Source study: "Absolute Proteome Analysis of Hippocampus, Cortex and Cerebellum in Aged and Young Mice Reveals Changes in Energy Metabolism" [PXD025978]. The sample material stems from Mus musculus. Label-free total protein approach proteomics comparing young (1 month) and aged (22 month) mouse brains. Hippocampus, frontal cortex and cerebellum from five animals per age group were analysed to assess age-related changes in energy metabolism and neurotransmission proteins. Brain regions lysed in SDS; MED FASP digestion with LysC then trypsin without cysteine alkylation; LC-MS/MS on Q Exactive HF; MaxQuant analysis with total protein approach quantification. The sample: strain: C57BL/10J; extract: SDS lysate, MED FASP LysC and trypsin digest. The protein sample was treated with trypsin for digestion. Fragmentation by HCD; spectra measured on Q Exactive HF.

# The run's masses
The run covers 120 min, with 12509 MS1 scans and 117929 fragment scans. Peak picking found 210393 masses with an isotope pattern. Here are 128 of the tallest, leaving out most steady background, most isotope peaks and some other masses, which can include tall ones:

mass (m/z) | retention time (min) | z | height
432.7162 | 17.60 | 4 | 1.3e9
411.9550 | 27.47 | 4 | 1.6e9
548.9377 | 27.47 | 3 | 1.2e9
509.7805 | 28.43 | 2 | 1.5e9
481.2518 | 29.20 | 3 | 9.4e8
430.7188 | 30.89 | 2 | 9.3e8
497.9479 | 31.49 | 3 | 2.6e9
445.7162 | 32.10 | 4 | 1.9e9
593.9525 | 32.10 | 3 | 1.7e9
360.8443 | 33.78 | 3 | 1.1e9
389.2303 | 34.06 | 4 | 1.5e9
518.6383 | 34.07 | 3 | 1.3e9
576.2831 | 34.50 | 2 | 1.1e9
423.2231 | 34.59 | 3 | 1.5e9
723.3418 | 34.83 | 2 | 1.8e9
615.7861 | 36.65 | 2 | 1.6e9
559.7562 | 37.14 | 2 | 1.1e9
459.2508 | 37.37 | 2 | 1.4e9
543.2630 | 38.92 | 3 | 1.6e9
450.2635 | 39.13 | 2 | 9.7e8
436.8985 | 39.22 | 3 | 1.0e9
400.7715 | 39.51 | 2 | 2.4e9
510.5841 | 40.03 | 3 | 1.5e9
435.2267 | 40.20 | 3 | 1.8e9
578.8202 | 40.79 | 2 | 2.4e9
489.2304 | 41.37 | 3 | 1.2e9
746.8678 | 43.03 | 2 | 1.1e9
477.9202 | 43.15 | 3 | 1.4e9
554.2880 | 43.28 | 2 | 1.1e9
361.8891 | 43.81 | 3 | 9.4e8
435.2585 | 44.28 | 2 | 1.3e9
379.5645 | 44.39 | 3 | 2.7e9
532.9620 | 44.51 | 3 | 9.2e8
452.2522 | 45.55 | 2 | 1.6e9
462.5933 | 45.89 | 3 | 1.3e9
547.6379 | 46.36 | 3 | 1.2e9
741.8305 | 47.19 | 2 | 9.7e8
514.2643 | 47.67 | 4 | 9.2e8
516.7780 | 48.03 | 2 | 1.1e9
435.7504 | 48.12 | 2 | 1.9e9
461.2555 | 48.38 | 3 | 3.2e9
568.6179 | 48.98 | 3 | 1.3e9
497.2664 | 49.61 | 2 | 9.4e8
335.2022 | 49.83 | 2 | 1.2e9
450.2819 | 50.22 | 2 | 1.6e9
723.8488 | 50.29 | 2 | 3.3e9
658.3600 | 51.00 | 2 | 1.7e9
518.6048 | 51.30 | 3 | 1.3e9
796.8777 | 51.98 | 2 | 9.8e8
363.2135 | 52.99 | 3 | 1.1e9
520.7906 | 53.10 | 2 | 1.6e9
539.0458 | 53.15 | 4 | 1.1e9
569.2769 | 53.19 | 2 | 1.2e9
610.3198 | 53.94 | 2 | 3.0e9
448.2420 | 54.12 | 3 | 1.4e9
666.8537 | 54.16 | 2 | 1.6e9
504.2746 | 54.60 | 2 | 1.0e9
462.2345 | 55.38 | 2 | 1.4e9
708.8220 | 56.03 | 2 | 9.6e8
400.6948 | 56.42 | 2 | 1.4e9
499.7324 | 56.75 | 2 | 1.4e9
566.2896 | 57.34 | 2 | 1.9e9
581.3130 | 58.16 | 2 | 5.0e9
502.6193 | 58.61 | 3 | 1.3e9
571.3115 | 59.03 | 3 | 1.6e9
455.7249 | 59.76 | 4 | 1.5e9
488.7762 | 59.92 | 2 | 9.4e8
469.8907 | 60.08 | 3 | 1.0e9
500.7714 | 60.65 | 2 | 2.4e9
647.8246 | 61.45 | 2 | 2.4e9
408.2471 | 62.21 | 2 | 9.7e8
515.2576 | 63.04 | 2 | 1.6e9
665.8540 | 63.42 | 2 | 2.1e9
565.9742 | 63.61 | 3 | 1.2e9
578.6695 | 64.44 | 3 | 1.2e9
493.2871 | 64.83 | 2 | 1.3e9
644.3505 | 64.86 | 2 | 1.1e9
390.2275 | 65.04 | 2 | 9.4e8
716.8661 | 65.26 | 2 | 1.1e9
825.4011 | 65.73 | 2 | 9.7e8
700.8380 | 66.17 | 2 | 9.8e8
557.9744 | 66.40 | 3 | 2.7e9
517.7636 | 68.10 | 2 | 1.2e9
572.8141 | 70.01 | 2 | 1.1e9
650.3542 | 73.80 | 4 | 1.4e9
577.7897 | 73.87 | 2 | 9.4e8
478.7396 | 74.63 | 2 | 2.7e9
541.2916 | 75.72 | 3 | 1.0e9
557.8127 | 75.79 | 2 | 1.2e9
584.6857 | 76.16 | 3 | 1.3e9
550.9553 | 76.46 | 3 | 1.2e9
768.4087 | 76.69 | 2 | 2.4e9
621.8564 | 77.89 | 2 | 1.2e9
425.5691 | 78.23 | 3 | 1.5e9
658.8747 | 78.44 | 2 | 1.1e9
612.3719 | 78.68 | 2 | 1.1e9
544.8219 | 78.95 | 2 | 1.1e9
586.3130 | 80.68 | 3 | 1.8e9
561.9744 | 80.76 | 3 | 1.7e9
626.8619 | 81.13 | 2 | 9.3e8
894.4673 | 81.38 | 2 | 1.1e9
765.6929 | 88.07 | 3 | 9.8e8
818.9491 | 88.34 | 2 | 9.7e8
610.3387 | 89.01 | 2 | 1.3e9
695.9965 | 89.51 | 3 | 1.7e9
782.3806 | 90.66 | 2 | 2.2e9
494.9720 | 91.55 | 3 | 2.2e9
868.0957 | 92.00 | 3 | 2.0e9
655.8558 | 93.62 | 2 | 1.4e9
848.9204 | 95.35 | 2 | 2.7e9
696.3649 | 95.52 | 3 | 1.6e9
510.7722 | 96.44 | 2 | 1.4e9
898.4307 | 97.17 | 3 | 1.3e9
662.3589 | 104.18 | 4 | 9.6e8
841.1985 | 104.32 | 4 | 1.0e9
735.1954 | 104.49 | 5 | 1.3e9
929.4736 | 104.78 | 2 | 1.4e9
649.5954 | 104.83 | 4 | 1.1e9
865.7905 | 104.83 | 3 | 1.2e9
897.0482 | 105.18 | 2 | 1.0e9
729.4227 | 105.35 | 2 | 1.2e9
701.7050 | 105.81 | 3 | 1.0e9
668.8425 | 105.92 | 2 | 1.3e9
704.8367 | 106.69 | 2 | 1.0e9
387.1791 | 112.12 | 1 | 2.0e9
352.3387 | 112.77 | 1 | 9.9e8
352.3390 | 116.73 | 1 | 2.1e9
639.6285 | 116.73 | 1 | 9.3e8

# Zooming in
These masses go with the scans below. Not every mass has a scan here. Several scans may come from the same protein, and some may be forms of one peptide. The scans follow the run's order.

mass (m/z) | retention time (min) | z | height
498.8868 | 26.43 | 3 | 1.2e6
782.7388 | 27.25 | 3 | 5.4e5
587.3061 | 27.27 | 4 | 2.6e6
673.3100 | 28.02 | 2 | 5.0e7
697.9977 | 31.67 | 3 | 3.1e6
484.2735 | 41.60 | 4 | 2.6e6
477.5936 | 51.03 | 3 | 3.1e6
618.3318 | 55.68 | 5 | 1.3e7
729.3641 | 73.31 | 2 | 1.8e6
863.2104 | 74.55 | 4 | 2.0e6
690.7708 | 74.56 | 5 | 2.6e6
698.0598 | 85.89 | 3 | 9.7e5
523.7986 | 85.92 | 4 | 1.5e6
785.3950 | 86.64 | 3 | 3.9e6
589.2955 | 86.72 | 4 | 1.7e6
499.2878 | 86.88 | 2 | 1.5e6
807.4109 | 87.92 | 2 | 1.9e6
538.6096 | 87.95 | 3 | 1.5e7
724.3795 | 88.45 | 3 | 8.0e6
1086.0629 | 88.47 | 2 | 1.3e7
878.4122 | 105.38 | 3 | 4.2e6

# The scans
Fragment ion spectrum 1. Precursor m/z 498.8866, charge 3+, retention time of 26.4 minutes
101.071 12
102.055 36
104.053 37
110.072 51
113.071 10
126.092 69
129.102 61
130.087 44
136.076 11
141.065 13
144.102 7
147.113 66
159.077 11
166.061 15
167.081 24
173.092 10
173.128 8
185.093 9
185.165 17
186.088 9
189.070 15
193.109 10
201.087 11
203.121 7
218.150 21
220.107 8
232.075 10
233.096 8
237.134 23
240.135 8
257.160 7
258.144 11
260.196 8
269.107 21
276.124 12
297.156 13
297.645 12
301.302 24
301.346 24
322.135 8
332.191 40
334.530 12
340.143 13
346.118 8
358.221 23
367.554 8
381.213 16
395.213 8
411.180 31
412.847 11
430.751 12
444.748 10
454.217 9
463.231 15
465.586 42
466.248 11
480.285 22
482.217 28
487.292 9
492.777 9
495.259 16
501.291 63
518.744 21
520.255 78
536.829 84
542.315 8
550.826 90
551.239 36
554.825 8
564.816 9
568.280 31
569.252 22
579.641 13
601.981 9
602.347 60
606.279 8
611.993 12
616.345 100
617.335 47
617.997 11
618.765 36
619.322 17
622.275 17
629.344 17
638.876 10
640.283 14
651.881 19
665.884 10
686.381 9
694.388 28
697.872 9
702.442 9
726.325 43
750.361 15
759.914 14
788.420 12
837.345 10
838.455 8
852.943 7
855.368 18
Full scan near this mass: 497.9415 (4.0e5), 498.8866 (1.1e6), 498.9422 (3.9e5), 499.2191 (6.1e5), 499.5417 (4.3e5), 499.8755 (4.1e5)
Fragment ions: y1 147.113, y2 218.150, y3 381.213, y4 495.259, y6 726.325, y7 855.368, b2 269.107, b3 340.143, b4 411.180, b5 482.217, b6 569.252, b7 640.283, y1-H2O 129.102, y1-NH3 130.087, y5-NH3 606.279, y7-H2O 837.345, b3-H2O 322.135, b6-H2O 551.239, b6-H2O++ 276.124, b7-H2O 622.275, int(CQN) 346.118, imm. Q 101.071, imm. E 102.055, imm. M 104.053, imm. H 110.072, imm. Y 136.076
Rank 1: HMAAASAECQNYAK, very strong, 99%

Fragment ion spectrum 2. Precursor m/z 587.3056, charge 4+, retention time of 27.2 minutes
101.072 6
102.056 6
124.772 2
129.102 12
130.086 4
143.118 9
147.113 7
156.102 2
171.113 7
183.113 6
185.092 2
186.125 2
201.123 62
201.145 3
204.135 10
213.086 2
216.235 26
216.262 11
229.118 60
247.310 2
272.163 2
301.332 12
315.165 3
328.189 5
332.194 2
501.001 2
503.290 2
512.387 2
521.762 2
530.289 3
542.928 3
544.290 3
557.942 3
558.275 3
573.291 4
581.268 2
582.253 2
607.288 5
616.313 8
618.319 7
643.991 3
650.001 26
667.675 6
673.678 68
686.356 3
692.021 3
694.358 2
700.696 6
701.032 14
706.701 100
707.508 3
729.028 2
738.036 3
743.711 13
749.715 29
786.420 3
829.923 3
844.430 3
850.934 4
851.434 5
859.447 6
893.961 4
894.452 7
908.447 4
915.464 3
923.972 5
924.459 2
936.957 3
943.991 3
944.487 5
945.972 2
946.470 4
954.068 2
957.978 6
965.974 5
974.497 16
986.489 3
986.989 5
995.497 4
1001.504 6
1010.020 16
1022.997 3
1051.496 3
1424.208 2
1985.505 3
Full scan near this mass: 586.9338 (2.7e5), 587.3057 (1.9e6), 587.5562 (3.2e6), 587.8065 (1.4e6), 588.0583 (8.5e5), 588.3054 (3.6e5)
Fragment ions: y1 147.113, y2 204.135, y3 332.194, y14+++ 530.289, y15++ 859.447, y16++ 923.972, y16+++ 616.313, y17++ 974.497, y17+++ 650.001, y18++ 1010.020, y18+++ 673.678, y19+++ 706.701, y20+++ 749.715, b2 229.118, b3 328.189, b17++ 943.991, y1-H2O 129.102, y1-NH3 130.086, y2-H2O 186.125, y3-NH3 315.165, y12-NH3++ 686.356, y14-NH3++ 786.420, y15-NH3++ 850.934, y16-NH3++ 915.464, y17-NH3++ 965.974, y18-NH3++ 1001.504, a2 201.123, int(VA-CO) 143.118, int(VA) 171.113, int(VAT) 272.163, imm. Q 101.072, imm. E 102.056, y15-NH3++ 13C 851.434, b17++ 13C 944.487
Rank 1: VEVATEETVRAQRTSTQQQGK, very strong, 99%

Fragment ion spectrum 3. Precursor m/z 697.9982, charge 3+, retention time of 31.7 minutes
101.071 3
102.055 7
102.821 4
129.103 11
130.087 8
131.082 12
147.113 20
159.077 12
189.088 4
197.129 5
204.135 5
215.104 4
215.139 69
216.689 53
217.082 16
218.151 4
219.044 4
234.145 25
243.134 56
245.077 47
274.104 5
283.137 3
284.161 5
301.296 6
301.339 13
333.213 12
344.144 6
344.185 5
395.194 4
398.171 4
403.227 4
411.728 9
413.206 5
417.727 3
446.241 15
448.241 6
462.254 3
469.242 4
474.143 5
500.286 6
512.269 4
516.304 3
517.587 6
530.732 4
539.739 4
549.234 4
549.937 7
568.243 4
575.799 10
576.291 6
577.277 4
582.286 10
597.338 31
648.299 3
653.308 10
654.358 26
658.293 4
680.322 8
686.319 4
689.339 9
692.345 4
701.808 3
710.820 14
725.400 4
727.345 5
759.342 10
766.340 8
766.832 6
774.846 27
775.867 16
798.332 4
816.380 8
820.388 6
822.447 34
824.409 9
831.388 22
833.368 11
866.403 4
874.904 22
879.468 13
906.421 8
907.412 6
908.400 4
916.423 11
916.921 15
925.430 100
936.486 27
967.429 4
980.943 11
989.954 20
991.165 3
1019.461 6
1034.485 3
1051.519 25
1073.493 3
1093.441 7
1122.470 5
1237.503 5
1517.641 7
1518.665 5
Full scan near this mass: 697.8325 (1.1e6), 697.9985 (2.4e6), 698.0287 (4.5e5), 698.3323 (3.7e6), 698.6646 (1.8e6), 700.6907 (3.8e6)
Fragment ions: y1 147.113, y2 234.145, y3 333.213, y4 448.241, y5 577.277, y9 906.421, y10 1034.485, y12++ 653.308, y13++ 710.820, y14++ 774.846, y15++ 831.388, y16++ 874.904, y17++ 925.430, y18++ 989.954, b2 243.134, b3 344.185, y1-H2O 129.103, y1-NH3 130.087, y13-H2O++ 701.808, y14-NH3++ 766.340, y16-NH3++ 866.403, y17-H2O++ 916.423, y17-NH3++ 916.921, y18-H2O++ 980.943, b4-H2O 413.206, b6-H2O 654.358, a2 215.139, int(TS) 189.088, int(DV) 215.104, imm. Q 101.071, imm. E 102.055
Rank 1: LETSLQDRDQGGSQEDVSK, very strong, 99%
Apparently also in the isolation window: DEVDGGPAGPPGGAAK [z=2] - y2 218.151, b2 245.077, b3 344.144, y5 403.227, y6 500.286, y7 597.338, y9 725.400, b9 798.332, y10 822.447, y11 879.468, y12 936.486, y13 1051.519

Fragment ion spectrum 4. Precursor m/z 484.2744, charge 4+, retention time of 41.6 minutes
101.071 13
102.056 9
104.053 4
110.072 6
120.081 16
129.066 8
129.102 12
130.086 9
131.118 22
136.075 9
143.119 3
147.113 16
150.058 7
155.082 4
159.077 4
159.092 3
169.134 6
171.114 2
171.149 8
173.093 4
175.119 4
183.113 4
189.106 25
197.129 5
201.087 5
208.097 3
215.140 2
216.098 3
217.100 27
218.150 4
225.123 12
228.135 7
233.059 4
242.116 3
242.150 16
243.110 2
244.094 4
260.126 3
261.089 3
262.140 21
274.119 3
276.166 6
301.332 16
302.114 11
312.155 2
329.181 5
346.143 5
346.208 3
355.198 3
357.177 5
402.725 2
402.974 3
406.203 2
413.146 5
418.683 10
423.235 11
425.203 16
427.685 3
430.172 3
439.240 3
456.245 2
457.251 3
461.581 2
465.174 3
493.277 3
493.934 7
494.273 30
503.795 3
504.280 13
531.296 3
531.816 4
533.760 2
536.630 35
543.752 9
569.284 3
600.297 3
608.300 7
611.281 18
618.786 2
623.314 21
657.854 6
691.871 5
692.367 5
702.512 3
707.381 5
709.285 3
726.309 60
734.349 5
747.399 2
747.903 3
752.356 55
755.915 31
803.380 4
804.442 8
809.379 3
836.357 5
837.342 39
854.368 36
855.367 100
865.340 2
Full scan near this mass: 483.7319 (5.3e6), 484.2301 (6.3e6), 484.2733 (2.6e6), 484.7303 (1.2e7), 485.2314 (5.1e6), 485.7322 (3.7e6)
Fragment ions: y1 147.113, y8++ 531.816, y10++ 657.854, y11++ 707.381, y12++ 755.915, y12+++ 504.280, y13++ 804.442, y13+++ 536.630, b2 129.066, b3 228.135, b10++ 493.277, y1-H2O 129.102, y1-NH3 130.086, y12-NH3++ 747.399, a2 101.071, imm. H 110.072, imm. Y 136.075, y12-NH3++ 13C 747.903
Rank 1: GAVVPPVHDIYRARQQK, very strong, 99%

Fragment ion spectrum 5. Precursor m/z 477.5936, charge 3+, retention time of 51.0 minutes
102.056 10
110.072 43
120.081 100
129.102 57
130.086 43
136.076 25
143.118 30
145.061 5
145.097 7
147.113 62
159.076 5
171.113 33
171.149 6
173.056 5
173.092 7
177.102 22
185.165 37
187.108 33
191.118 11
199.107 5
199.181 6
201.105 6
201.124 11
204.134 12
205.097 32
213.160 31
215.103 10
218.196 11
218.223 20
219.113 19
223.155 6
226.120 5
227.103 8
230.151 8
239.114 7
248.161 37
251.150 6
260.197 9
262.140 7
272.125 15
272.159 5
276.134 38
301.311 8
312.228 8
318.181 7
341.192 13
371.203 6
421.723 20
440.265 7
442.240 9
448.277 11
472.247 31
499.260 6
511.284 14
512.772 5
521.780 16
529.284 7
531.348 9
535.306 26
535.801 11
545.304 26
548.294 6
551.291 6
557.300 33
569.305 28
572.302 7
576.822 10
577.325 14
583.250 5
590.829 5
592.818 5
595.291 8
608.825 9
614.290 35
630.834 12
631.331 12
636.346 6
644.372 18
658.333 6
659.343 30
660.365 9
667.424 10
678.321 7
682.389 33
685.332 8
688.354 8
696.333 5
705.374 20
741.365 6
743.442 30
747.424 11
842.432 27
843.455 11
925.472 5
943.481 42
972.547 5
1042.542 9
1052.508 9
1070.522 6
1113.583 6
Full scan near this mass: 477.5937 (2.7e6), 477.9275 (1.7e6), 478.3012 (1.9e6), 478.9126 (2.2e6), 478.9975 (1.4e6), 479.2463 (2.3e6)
Fragment ions: y1 147.113, y2 248.161, y4 448.277, y5 577.325, y6 705.374, y7 842.432, y7++ 421.723, y8 943.481, y8++ 472.247, y9 1042.542, y9++ 521.780, y10 1113.583, y10++ 557.300, y11++ 630.834, y12++ 659.343, b2 171.113, b3 318.181, b10 1070.522, y1-H2O 129.102, y1-NH3 130.086, y2-H2O 230.151, y6-NH3 688.354, y8-H2O 925.472, y9-H2O++ 512.772, y10-H2O++ 548.294, b4-H2O 371.203, b10-H2O 1052.508, a2 143.118, int(GF-CO) 177.102, int(FA-CO) 191.118, int(VT) 201.124, int(GF) 205.097, int(FA) 219.113, int(TH) 239.114, int(AVT) 272.159, int(GFA) 276.134, imm. E 102.056, imm. H 110.072, imm. F 120.081, y11++ 13C 631.331
Rank 1: LGFAVTHQESITK, very strong, 99%
Apparently also in the isolation window: LVVVGAGGVGK [z=2] - y2 204.134, b2 213.160, b3 312.228, y7 545.304, y8 644.372, y9 743.442

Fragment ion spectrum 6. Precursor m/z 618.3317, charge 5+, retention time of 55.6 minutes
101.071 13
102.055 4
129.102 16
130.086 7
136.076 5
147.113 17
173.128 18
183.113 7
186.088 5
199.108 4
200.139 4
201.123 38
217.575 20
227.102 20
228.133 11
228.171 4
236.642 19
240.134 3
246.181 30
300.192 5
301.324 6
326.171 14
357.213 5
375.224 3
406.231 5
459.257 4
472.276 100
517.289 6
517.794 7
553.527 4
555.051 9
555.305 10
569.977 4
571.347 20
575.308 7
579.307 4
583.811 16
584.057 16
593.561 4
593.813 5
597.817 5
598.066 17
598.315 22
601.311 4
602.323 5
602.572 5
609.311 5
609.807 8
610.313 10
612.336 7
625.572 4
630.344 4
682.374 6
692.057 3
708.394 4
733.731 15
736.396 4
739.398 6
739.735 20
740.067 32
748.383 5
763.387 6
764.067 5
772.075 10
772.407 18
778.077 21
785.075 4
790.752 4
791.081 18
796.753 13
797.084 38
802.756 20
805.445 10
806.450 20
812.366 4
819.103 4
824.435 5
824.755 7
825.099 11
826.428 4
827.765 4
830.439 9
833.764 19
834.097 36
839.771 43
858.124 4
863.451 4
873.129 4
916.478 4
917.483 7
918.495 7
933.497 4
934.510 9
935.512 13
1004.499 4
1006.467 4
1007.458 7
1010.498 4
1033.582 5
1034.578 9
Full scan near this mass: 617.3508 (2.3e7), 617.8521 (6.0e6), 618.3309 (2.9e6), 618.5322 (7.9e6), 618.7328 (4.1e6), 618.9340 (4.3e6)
Fragment ions: y1 147.113, y2 246.181, y3 375.224, y4 472.276, y4++ 236.642, y5 571.347, b19+++ 739.735, b20+++ 778.077, b21+++ 797.084, b22+++ 839.771, y1-H2O 129.102, y1-NH3 130.086, y2-H2O 228.171, y3-H2O 357.213, y6-NH3 682.374, y7-NH3 739.398, a1 102.055, int(VVT) 300.192, int(VPE) 326.171, imm. Q 101.071, b19+++ 13C 740.067
Rank 1: (ac)-SEADGLRQRRPLRPQVVTDDGQVPEVK, very weak, 35%

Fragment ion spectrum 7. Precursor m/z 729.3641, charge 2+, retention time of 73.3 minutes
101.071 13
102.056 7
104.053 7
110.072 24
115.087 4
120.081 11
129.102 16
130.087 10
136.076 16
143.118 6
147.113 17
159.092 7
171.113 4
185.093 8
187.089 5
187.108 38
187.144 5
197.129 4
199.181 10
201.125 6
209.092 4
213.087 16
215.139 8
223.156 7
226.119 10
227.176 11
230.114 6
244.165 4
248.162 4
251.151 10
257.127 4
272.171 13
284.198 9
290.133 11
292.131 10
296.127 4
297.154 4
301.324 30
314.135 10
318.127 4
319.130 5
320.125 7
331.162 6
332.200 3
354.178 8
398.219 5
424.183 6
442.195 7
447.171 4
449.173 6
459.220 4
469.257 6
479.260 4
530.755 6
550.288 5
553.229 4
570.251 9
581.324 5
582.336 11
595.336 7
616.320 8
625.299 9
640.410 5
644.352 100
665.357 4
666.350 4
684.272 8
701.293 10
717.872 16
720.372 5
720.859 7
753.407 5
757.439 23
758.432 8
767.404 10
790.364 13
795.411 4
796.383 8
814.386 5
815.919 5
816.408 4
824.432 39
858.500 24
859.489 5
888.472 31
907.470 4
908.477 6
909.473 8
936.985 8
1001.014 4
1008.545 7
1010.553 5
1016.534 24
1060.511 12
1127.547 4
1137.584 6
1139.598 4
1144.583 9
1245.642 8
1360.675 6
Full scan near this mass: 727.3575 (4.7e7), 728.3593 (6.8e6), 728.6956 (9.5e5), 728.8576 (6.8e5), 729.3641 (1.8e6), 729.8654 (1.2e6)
Fragment ions: y2 272.171, y5 644.352, y6 757.439, y7 888.472, y8 1016.534, y9 1144.583, y10 1245.642, y11 1360.675, b2 213.087, b3 314.135, b4 442.195, b5 570.251, b6 701.293, b7 814.386, b3-H2O 296.127, b4-H2O 424.183, b5-NH3 553.229, b6-NH3 684.272, a2 185.093, parent-NH3++ 720.859, imm. Q 101.071, imm. M 104.053, imm. F 120.081
Rank 1: PDTQQMIPFQPR, very strong, 99%

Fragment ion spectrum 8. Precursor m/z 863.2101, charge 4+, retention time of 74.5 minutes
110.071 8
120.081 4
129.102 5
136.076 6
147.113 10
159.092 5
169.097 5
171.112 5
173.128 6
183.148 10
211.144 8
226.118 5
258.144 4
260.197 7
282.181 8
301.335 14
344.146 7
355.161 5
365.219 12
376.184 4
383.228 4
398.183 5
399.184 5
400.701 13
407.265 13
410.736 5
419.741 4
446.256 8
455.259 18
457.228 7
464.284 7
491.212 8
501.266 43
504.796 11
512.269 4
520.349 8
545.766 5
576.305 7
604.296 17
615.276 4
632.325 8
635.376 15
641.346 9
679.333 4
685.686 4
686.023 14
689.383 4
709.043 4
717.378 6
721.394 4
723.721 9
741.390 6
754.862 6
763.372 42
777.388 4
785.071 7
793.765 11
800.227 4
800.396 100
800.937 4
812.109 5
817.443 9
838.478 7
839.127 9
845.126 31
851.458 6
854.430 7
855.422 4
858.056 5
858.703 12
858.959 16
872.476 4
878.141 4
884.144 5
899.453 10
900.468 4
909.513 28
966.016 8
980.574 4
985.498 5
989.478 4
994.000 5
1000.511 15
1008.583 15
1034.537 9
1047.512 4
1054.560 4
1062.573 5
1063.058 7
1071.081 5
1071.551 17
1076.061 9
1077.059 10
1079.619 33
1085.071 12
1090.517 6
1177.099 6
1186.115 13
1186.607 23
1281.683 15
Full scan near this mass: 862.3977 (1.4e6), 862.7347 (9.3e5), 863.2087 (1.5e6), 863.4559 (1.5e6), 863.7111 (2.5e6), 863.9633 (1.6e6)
Fragment ions: y1 147.113, y4 501.266, y7 800.396, y7++ 400.701, y8 899.453, y9 1000.511, y10 1071.551, y12 1281.683, y12++ 641.346, y19++ 994.000, y23++ 1186.115, b8 838.478, b8++ 419.741, b9 909.513, b9++ 455.259, b10 1008.583, b10++ 504.796, b11 1079.619, b16++ 800.937, b20++ 966.016, b21++ 1034.537, b22++ 1085.071, b22+++ 723.721, b24+++ 793.765, b25+++ 817.443, b27+++ 884.144, y1-H2O 129.102, y2-H2O 258.144, y5-NH3 615.276, y19-NH3++ 985.498, y23-H2O++ 1177.099, b7-H2O 721.394, b8-H2O++ 410.736, b9-H2O++ 446.256, b22-H2O++ 1076.061, parent-H2O++++ 858.703, parent-NH3++++ 858.959, int(AP) 169.097, int(AV) 171.112, int(PI-CO) 183.148, int(PI) 211.144, int(PQ) 226.118, int(PIA) 282.181, int(PQE) 355.161, int(TPIA) 383.228, imm. H 110.071, y23++ 13C 1186.607
Rank 1: EPVRVSAVAVAPTSVHSSVGHTPIATVPAMPQEK, strong, 90%

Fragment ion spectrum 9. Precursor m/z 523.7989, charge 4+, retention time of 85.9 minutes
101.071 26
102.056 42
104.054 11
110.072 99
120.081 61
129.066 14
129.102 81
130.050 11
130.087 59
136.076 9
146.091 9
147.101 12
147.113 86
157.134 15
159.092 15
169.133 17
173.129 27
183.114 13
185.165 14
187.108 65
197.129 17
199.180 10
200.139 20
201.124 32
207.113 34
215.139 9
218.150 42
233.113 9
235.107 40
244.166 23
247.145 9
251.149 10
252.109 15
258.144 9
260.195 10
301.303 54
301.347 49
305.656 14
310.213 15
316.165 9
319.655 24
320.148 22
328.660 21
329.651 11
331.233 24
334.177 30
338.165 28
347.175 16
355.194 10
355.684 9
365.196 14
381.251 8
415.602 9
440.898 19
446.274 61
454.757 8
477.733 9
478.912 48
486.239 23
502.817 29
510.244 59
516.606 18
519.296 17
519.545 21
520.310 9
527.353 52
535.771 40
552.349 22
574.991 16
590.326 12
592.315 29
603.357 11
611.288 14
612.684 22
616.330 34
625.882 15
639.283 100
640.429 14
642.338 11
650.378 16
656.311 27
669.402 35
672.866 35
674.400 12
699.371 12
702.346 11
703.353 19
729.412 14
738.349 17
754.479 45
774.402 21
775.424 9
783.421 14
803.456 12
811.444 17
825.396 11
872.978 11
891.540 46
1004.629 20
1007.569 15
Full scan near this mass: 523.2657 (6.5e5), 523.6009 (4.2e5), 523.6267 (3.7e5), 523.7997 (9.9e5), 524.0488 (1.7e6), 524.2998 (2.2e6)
Fragment ions: y1 147.113, y2 218.150, y3 331.233, y5 527.353, y6 640.429, y7 754.479, y8 891.540, y8++ 446.274, y9 1004.629, y9++ 502.817, y10++ 552.349, y11++ 625.882, y12++ 669.402, y16+++ 612.684, b3++ 207.113, b5 656.311, b5++ 328.660, b13++ 783.421, y1-H2O 129.102, y1-NH3 130.087, y2-H2O 200.139, y2-NH3 201.124, b4-NH3 510.244, b5-NH3 639.283, b5-H2O++ 319.655, b5-NH3++ 320.148, b6-NH3 738.349, b7-NH3 825.396, b8-H2O++ 486.239, b9-H2O++ 535.771, b10-H2O++ 592.315, b13-H2O++ 774.402, a1 101.071, parent-H2O++++ 519.296, parent-NH3++++ 519.545, int(PV-CO) 169.133, int(VS) 187.108, int(PV) 197.129, int(SF) 235.107, int(FV) 247.145, int(IH) 251.149, int(HN) 252.109, int(LPV) 310.213, int(VSF-H2O) 316.165, int(VSF) 334.177, int(IHN) 365.196, int(PVLA) 381.251, imm. E 102.056, imm. H 110.072, imm. F 120.081
Rank 1: QQRNEVSFVIHNLPVLAK, very strong, 99%

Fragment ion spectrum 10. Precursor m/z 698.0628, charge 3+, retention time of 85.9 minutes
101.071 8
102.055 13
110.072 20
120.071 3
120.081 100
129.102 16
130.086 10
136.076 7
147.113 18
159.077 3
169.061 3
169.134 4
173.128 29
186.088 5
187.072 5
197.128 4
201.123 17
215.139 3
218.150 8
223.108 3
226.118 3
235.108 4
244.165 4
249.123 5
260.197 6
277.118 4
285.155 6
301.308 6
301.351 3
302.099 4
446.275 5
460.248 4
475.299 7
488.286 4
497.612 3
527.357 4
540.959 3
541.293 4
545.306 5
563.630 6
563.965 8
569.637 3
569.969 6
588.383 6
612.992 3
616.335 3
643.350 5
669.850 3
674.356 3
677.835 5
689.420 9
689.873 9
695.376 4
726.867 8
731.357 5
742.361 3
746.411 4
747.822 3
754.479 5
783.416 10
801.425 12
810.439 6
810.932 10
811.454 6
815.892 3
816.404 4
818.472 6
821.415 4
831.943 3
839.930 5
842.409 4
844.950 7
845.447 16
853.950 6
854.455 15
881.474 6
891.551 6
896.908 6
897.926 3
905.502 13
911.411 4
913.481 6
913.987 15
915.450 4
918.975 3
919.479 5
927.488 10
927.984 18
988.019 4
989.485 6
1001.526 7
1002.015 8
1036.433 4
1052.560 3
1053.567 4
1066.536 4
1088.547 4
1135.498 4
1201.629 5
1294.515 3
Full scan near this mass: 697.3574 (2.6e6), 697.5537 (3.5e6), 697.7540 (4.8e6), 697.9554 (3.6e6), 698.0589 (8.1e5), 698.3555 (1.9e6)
Same neutral mass as scan 9, in a different charge state and at about the same time. The peaks in common include that scan's b13++, y1, y2, y5, y7, y8 and y8++.
Fragment ions: y1 147.113, y2 218.150, y5 527.357, y7 754.479, y8 891.551, y8++ 446.275, b7 842.409, b8 989.485, b9 1088.547, b10 1201.629, b11++ 669.850, b12++ 726.867, b13++ 783.416, b14++ 831.943, b15++ 881.474, y1-H2O 129.102, y1-NH3 130.086, y2-NH3 201.123, a1 101.071, imm. E 102.055, imm. H 110.072, imm. F 120.081
Rank 1: QQRNEVSFVIHNLPVLAK, very strong, 99%

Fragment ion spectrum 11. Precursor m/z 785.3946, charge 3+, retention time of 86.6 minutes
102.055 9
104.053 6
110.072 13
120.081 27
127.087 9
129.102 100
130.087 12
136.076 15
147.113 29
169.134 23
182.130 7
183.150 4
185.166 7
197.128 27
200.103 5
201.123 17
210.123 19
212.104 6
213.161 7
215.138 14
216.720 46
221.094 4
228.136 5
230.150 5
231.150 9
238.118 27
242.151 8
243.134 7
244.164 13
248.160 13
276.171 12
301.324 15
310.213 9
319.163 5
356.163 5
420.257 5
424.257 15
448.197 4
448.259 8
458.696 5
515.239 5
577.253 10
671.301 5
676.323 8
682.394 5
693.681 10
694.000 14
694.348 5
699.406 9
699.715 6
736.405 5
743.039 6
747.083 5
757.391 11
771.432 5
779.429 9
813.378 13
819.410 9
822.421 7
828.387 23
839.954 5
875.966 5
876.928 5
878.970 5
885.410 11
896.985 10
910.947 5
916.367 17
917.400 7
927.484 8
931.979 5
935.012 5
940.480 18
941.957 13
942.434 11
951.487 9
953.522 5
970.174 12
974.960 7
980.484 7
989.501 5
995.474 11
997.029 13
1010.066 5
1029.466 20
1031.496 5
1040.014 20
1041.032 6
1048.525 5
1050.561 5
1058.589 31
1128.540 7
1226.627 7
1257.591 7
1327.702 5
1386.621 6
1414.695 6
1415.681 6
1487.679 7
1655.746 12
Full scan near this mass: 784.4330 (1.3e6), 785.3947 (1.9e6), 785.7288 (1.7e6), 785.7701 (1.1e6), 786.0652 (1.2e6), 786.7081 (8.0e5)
Fragment ions: y1 147.113, y3 319.163, y4 448.197, y5 577.253, y6 676.323, y7 813.378, y8 916.367, y8++ 458.696, y9 1029.466, y9++ 515.239, y10 1128.540, y11 1257.591, y12 1386.621, y13 1487.679, y15 1655.746, y15++ 828.387, y16++ 885.410, y17++ 941.957, y19++ 1040.014, y19+++ 693.681, b2 276.171, b6 699.406, b11 1226.627, y1-H2O 129.102, y1-NH3 130.087, y19-NH3++ 1031.496, b4-NH3++ 228.136, b6-NH3 682.394, int(PVL) 310.213, int(PVLN) 424.257, imm. E 102.055, imm. H 110.072, imm. F 120.081
Rank 1: KFPVLNPATEEVICHVEEGDK, very strong, 99%

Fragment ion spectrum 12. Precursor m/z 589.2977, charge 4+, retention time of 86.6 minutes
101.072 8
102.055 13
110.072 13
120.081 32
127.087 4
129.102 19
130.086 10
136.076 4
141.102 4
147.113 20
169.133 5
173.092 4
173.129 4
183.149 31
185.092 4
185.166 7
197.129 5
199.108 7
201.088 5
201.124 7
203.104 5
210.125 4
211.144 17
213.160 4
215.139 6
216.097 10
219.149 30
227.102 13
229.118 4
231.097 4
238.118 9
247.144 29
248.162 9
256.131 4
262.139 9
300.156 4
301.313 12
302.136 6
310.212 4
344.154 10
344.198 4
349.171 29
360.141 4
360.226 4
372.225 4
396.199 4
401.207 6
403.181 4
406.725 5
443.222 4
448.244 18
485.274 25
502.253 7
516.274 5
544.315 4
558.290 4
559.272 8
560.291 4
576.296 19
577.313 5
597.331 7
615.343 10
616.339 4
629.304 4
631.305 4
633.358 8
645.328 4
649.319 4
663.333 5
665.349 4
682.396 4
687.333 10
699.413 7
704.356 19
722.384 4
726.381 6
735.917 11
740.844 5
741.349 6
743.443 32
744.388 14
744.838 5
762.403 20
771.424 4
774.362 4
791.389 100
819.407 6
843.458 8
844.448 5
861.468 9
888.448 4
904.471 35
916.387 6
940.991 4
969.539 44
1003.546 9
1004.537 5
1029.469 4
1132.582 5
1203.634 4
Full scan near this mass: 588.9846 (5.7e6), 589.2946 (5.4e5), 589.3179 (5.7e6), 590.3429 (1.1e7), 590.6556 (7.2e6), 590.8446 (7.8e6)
The same neutral mass as scan 11, at another charge and at about the same time. Recurring here: scan 11's b6, y1, y8 and y9.
Fragment ions: y1 147.113, y2 262.139, y8 916.387, y9 1029.469, y11++ 629.304, b6 699.413, b15+++ 560.291, y1-H2O 129.102, y1-NH3 130.086, y3-NH3 302.136, b6-NH3 682.396, b14-H2O++ 762.403, imm. E 102.055, imm. H 110.072, imm. F 120.081
Rank 1: KFPVLNPATEEVICHVEEGDK, strong, 90%
Apparently also in the isolation window: VFLTTAEVISQQVSDK [z=3] - b2 247.144, y3 349.171, b3 360.226, y4 448.244, y5 576.296, b6 633.358, y6 704.356, y7 791.389, b8 861.468, y8 904.471, y9 1003.546, y10 1132.582

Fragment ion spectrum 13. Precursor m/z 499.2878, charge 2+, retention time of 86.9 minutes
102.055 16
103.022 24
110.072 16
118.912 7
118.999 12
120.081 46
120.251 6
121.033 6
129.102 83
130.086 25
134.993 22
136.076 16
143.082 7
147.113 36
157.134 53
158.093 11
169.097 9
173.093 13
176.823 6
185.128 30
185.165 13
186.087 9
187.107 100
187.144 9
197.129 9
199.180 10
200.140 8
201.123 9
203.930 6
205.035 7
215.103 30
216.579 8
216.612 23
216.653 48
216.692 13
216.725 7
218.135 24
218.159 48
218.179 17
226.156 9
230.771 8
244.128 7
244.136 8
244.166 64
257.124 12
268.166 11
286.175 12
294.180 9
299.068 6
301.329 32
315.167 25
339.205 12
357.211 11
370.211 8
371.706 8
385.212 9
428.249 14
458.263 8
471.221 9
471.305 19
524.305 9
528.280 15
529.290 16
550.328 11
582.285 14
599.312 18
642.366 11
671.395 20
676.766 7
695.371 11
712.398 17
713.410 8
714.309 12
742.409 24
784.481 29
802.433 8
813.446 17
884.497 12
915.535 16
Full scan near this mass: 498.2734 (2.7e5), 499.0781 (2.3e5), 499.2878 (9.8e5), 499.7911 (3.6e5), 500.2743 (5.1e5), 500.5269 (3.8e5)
Fragment ions: y1 147.113, y2 244.166, y7 712.398, y8 813.446, b2 185.128, b3 286.175, b4 357.211, b5 428.249, b6 529.290, y1-H2O 129.102, y1-NH3 130.086, y2-H2O 226.156, y7-NH3 695.371, b3-H2O 268.166, b4-H2O 339.205, a2 157.134, int(ATA) 244.128, int(ATAA) 315.167
Rank 1: LATAATQPPK, very strong, 99%

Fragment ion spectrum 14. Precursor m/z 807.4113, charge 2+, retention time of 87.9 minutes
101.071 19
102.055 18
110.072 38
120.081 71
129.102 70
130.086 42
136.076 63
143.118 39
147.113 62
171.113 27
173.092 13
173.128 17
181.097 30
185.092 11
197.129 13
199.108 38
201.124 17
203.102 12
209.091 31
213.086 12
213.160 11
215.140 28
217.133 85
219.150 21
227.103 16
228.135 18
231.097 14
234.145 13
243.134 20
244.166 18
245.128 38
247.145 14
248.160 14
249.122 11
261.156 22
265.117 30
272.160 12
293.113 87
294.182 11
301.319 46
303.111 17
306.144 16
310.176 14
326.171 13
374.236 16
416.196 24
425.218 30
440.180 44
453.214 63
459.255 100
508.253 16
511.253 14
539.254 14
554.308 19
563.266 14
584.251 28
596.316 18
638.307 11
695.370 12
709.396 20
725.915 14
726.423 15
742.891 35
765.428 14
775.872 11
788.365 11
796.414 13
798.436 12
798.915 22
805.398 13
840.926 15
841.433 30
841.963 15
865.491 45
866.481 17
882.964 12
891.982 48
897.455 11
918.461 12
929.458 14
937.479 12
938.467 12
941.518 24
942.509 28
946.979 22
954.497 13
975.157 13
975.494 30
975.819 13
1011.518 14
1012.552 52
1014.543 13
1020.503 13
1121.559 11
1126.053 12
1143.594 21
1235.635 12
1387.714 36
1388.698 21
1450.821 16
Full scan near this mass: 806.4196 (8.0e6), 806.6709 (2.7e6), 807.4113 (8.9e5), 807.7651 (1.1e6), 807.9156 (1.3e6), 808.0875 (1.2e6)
Fragment ions: y1 147.113, y2 248.160, y4 459.255, y5 596.316, y6 709.396, y8 865.491, y9 1012.552, y10 1143.594, y12 1387.714, y13++ 742.891, b2 227.103, y1-H2O 129.102, y1-NH3 130.086, b2-H2O 209.091, b3-H2O 306.144, b4-H2O 453.214, b5-H2O 584.251, a1 102.055, a2 199.108, imm. H 110.072, imm. F 120.081
Rank 1: EPPFMFGVLHPNTK, very strong, 99%

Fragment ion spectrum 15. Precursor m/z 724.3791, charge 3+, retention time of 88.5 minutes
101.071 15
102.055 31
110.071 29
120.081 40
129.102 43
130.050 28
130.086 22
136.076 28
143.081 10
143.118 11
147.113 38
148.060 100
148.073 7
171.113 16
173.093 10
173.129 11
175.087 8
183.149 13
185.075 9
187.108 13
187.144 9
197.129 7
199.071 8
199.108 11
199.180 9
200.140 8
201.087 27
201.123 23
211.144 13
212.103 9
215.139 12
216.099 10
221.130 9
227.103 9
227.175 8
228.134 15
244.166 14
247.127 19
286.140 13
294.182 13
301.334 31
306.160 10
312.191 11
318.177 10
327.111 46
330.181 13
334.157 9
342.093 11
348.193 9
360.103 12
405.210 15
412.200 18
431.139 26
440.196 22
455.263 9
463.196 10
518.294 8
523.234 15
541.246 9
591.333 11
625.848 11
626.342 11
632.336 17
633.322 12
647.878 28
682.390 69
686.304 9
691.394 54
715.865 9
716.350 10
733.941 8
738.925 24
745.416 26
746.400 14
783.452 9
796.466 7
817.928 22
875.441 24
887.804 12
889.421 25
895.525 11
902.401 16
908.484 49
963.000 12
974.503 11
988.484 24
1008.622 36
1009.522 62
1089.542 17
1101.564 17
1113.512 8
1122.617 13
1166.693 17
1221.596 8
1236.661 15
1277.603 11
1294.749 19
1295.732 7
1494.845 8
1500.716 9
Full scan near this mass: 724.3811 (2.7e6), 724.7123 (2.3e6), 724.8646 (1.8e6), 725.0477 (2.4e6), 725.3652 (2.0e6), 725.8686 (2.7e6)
Fragment ions: y1 148.060, y2 247.127, b2 211.144, b3 312.191, b7 796.466, b9 1008.622, b11 1166.693, b12 1294.749, b12++ 647.878, b13++ 691.394, b14 1494.845, b15++ 783.452, b18++ 963.000, y1-H2O 130.050, b3-H2O 294.182, b13-H2O++ 682.390, b14-H2O++ 738.925, a2 183.149, int(EDD-H2O) 342.093, int(EDD) 360.103, int(AEDD) 431.139, imm. Q 101.071, imm. E 102.055
Rank 1: LPTISQRIVSAQSLAEDDVE, very strong, 99%
Apparently also in the isolation window: VAGMDVELTVEER [z=2] - b2 171.113, b3 228.134, y5 633.322, y6 746.400, y7 875.441, y9 1089.542, y11 1277.603

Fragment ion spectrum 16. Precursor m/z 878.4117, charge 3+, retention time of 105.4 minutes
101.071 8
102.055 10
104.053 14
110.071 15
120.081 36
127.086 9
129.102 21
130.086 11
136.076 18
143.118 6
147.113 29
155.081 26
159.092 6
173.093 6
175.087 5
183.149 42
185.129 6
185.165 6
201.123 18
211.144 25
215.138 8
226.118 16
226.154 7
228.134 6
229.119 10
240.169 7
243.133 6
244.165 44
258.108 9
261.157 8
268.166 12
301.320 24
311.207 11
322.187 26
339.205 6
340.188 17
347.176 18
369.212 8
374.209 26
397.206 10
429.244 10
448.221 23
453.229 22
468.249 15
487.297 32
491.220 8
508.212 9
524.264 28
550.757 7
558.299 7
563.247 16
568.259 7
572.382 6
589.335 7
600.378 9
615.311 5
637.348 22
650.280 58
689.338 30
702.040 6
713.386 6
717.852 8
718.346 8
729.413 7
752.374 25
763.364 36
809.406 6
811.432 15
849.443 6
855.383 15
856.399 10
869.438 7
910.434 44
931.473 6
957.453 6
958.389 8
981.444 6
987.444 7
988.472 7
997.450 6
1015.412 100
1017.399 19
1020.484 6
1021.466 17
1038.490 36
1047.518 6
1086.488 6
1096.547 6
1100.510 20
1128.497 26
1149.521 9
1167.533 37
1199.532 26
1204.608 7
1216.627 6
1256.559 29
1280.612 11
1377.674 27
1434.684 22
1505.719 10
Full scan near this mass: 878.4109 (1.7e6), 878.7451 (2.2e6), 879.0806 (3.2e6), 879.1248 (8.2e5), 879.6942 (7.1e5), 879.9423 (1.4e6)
Fragment ions: y1 147.113, y2 244.165, y3 347.176, y4 448.221, y5 563.247, y6 650.280, y7 763.364, y8 910.434, y9 1038.490, y10 1167.533, y11 1280.612, y12 1377.674, y12++ 689.338, y13 1434.684, y13++ 717.852, y14 1505.719, b2 185.129, b3 322.187, b4 453.229, b5 524.264, b6 637.348, b7 752.374, b8 855.383, b9 958.389, b10 1015.412, b10++ 508.212, b11 1128.497, b12 1199.532, b13 1256.559, y1-H2O 129.102, y1-NH3 130.086, y2-H2O 226.154, y9-H2O 1020.484, y9-NH3 1021.466, y10-H2O 1149.521, a11 1100.510, int(GP-CO) 127.086, int(GP) 155.081, int(PL-CO) 183.149, int(IS) 201.123, int(PL) 211.144, int(LE-CO) 215.138, int(AGP) 226.118, int(LD) 229.119, int(LE) 243.133, int(EQ) 258.108, int(FI) 261.157, int(GPL) 268.166, int(PLE) 340.188, int(GPLE) 397.206, int(PLEQF) 615.311, imm. Q 101.071, imm. E 102.055, imm. M 104.053, imm. H 110.071, imm. F 120.081
Rank 1: AIHMALDCCGIAGPLEQFISDTCPK, very strong, 99%

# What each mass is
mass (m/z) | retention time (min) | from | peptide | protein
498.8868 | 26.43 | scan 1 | HMAAASAECQNYAK | Rrbp1
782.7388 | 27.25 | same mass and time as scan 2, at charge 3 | VEVATEETVRAQRTSTQQQGK | Epb41l1
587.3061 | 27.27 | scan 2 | VEVATEETVRAQRTSTQQQGK | Epb41l1
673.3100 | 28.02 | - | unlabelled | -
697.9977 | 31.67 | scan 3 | LETSLQDRDQGGSQEDVSK | Epb41l1
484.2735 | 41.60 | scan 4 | GAVVPPVHDIYRARQQK | Cstf3
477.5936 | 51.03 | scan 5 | LGFAVTHQESITK | Ipcef1
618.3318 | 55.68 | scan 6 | (ac)-SEADGLRQRRPLRPQVVTDDGQVPEVK (only a guess) | Apmap, if the peptide is right
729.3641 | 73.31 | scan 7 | PDTQQMIPFQPR | Cstf3
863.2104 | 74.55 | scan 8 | EPVRVSAVAVAPTSVHSSVGHTPIATVPAMPQEK | Rrbp1
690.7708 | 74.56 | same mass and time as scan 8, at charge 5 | EPVRVSAVAVAPTSVHSSVGHTPIATVPAMPQEK | Rrbp1
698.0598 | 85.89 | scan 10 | QQRNEVSFVIHNLPVLAK | Sephs1
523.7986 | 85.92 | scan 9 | QQRNEVSFVIHNLPVLAK | Sephs1
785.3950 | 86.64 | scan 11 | KFPVLNPATEEVICHVEEGDK | Aldh1a1 (or a close relative)
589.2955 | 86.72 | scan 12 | KFPVLNPATEEVICHVEEGDK | Aldh1a1 (or a close relative)
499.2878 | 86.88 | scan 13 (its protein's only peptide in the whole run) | LATAATQPPK | Dzip1 (rests on one peptide)
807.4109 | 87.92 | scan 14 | EPPFMFGVLHPNTK | Apmap
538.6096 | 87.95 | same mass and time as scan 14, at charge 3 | EPPFMFGVLHPNTK | Apmap
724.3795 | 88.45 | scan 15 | LPTISQRIVSAQSLAEDDVE | Tomm20
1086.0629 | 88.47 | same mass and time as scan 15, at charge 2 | LPTISQRIVSAQSLAEDDVE | Tomm20
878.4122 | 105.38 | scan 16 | AIHMALDCCGIAGPLEQFISDTCPK | Cd9

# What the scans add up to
- Scans 1 and 8: 2 peptides of Ribosome-binding protein 1 (Rrbp1, Q99PL5). These scans cover residues 98-131 and 1407-1420 of its 1605 residues.
- Scans 2 and 3: 2 peptides of Erythrocyte membrane protein band 4.1 like 1 (Epb41l1, E9PV14). These scans cover residues 611-631 and 1065-1083 of its 1556 residues.
- Scans 4 and 7: 2 peptides of Cleavage stimulation factor subunit 3 (Cstf3, Q99LI7). These scans cover residues 584-595 and 698-714 of its 717 residues.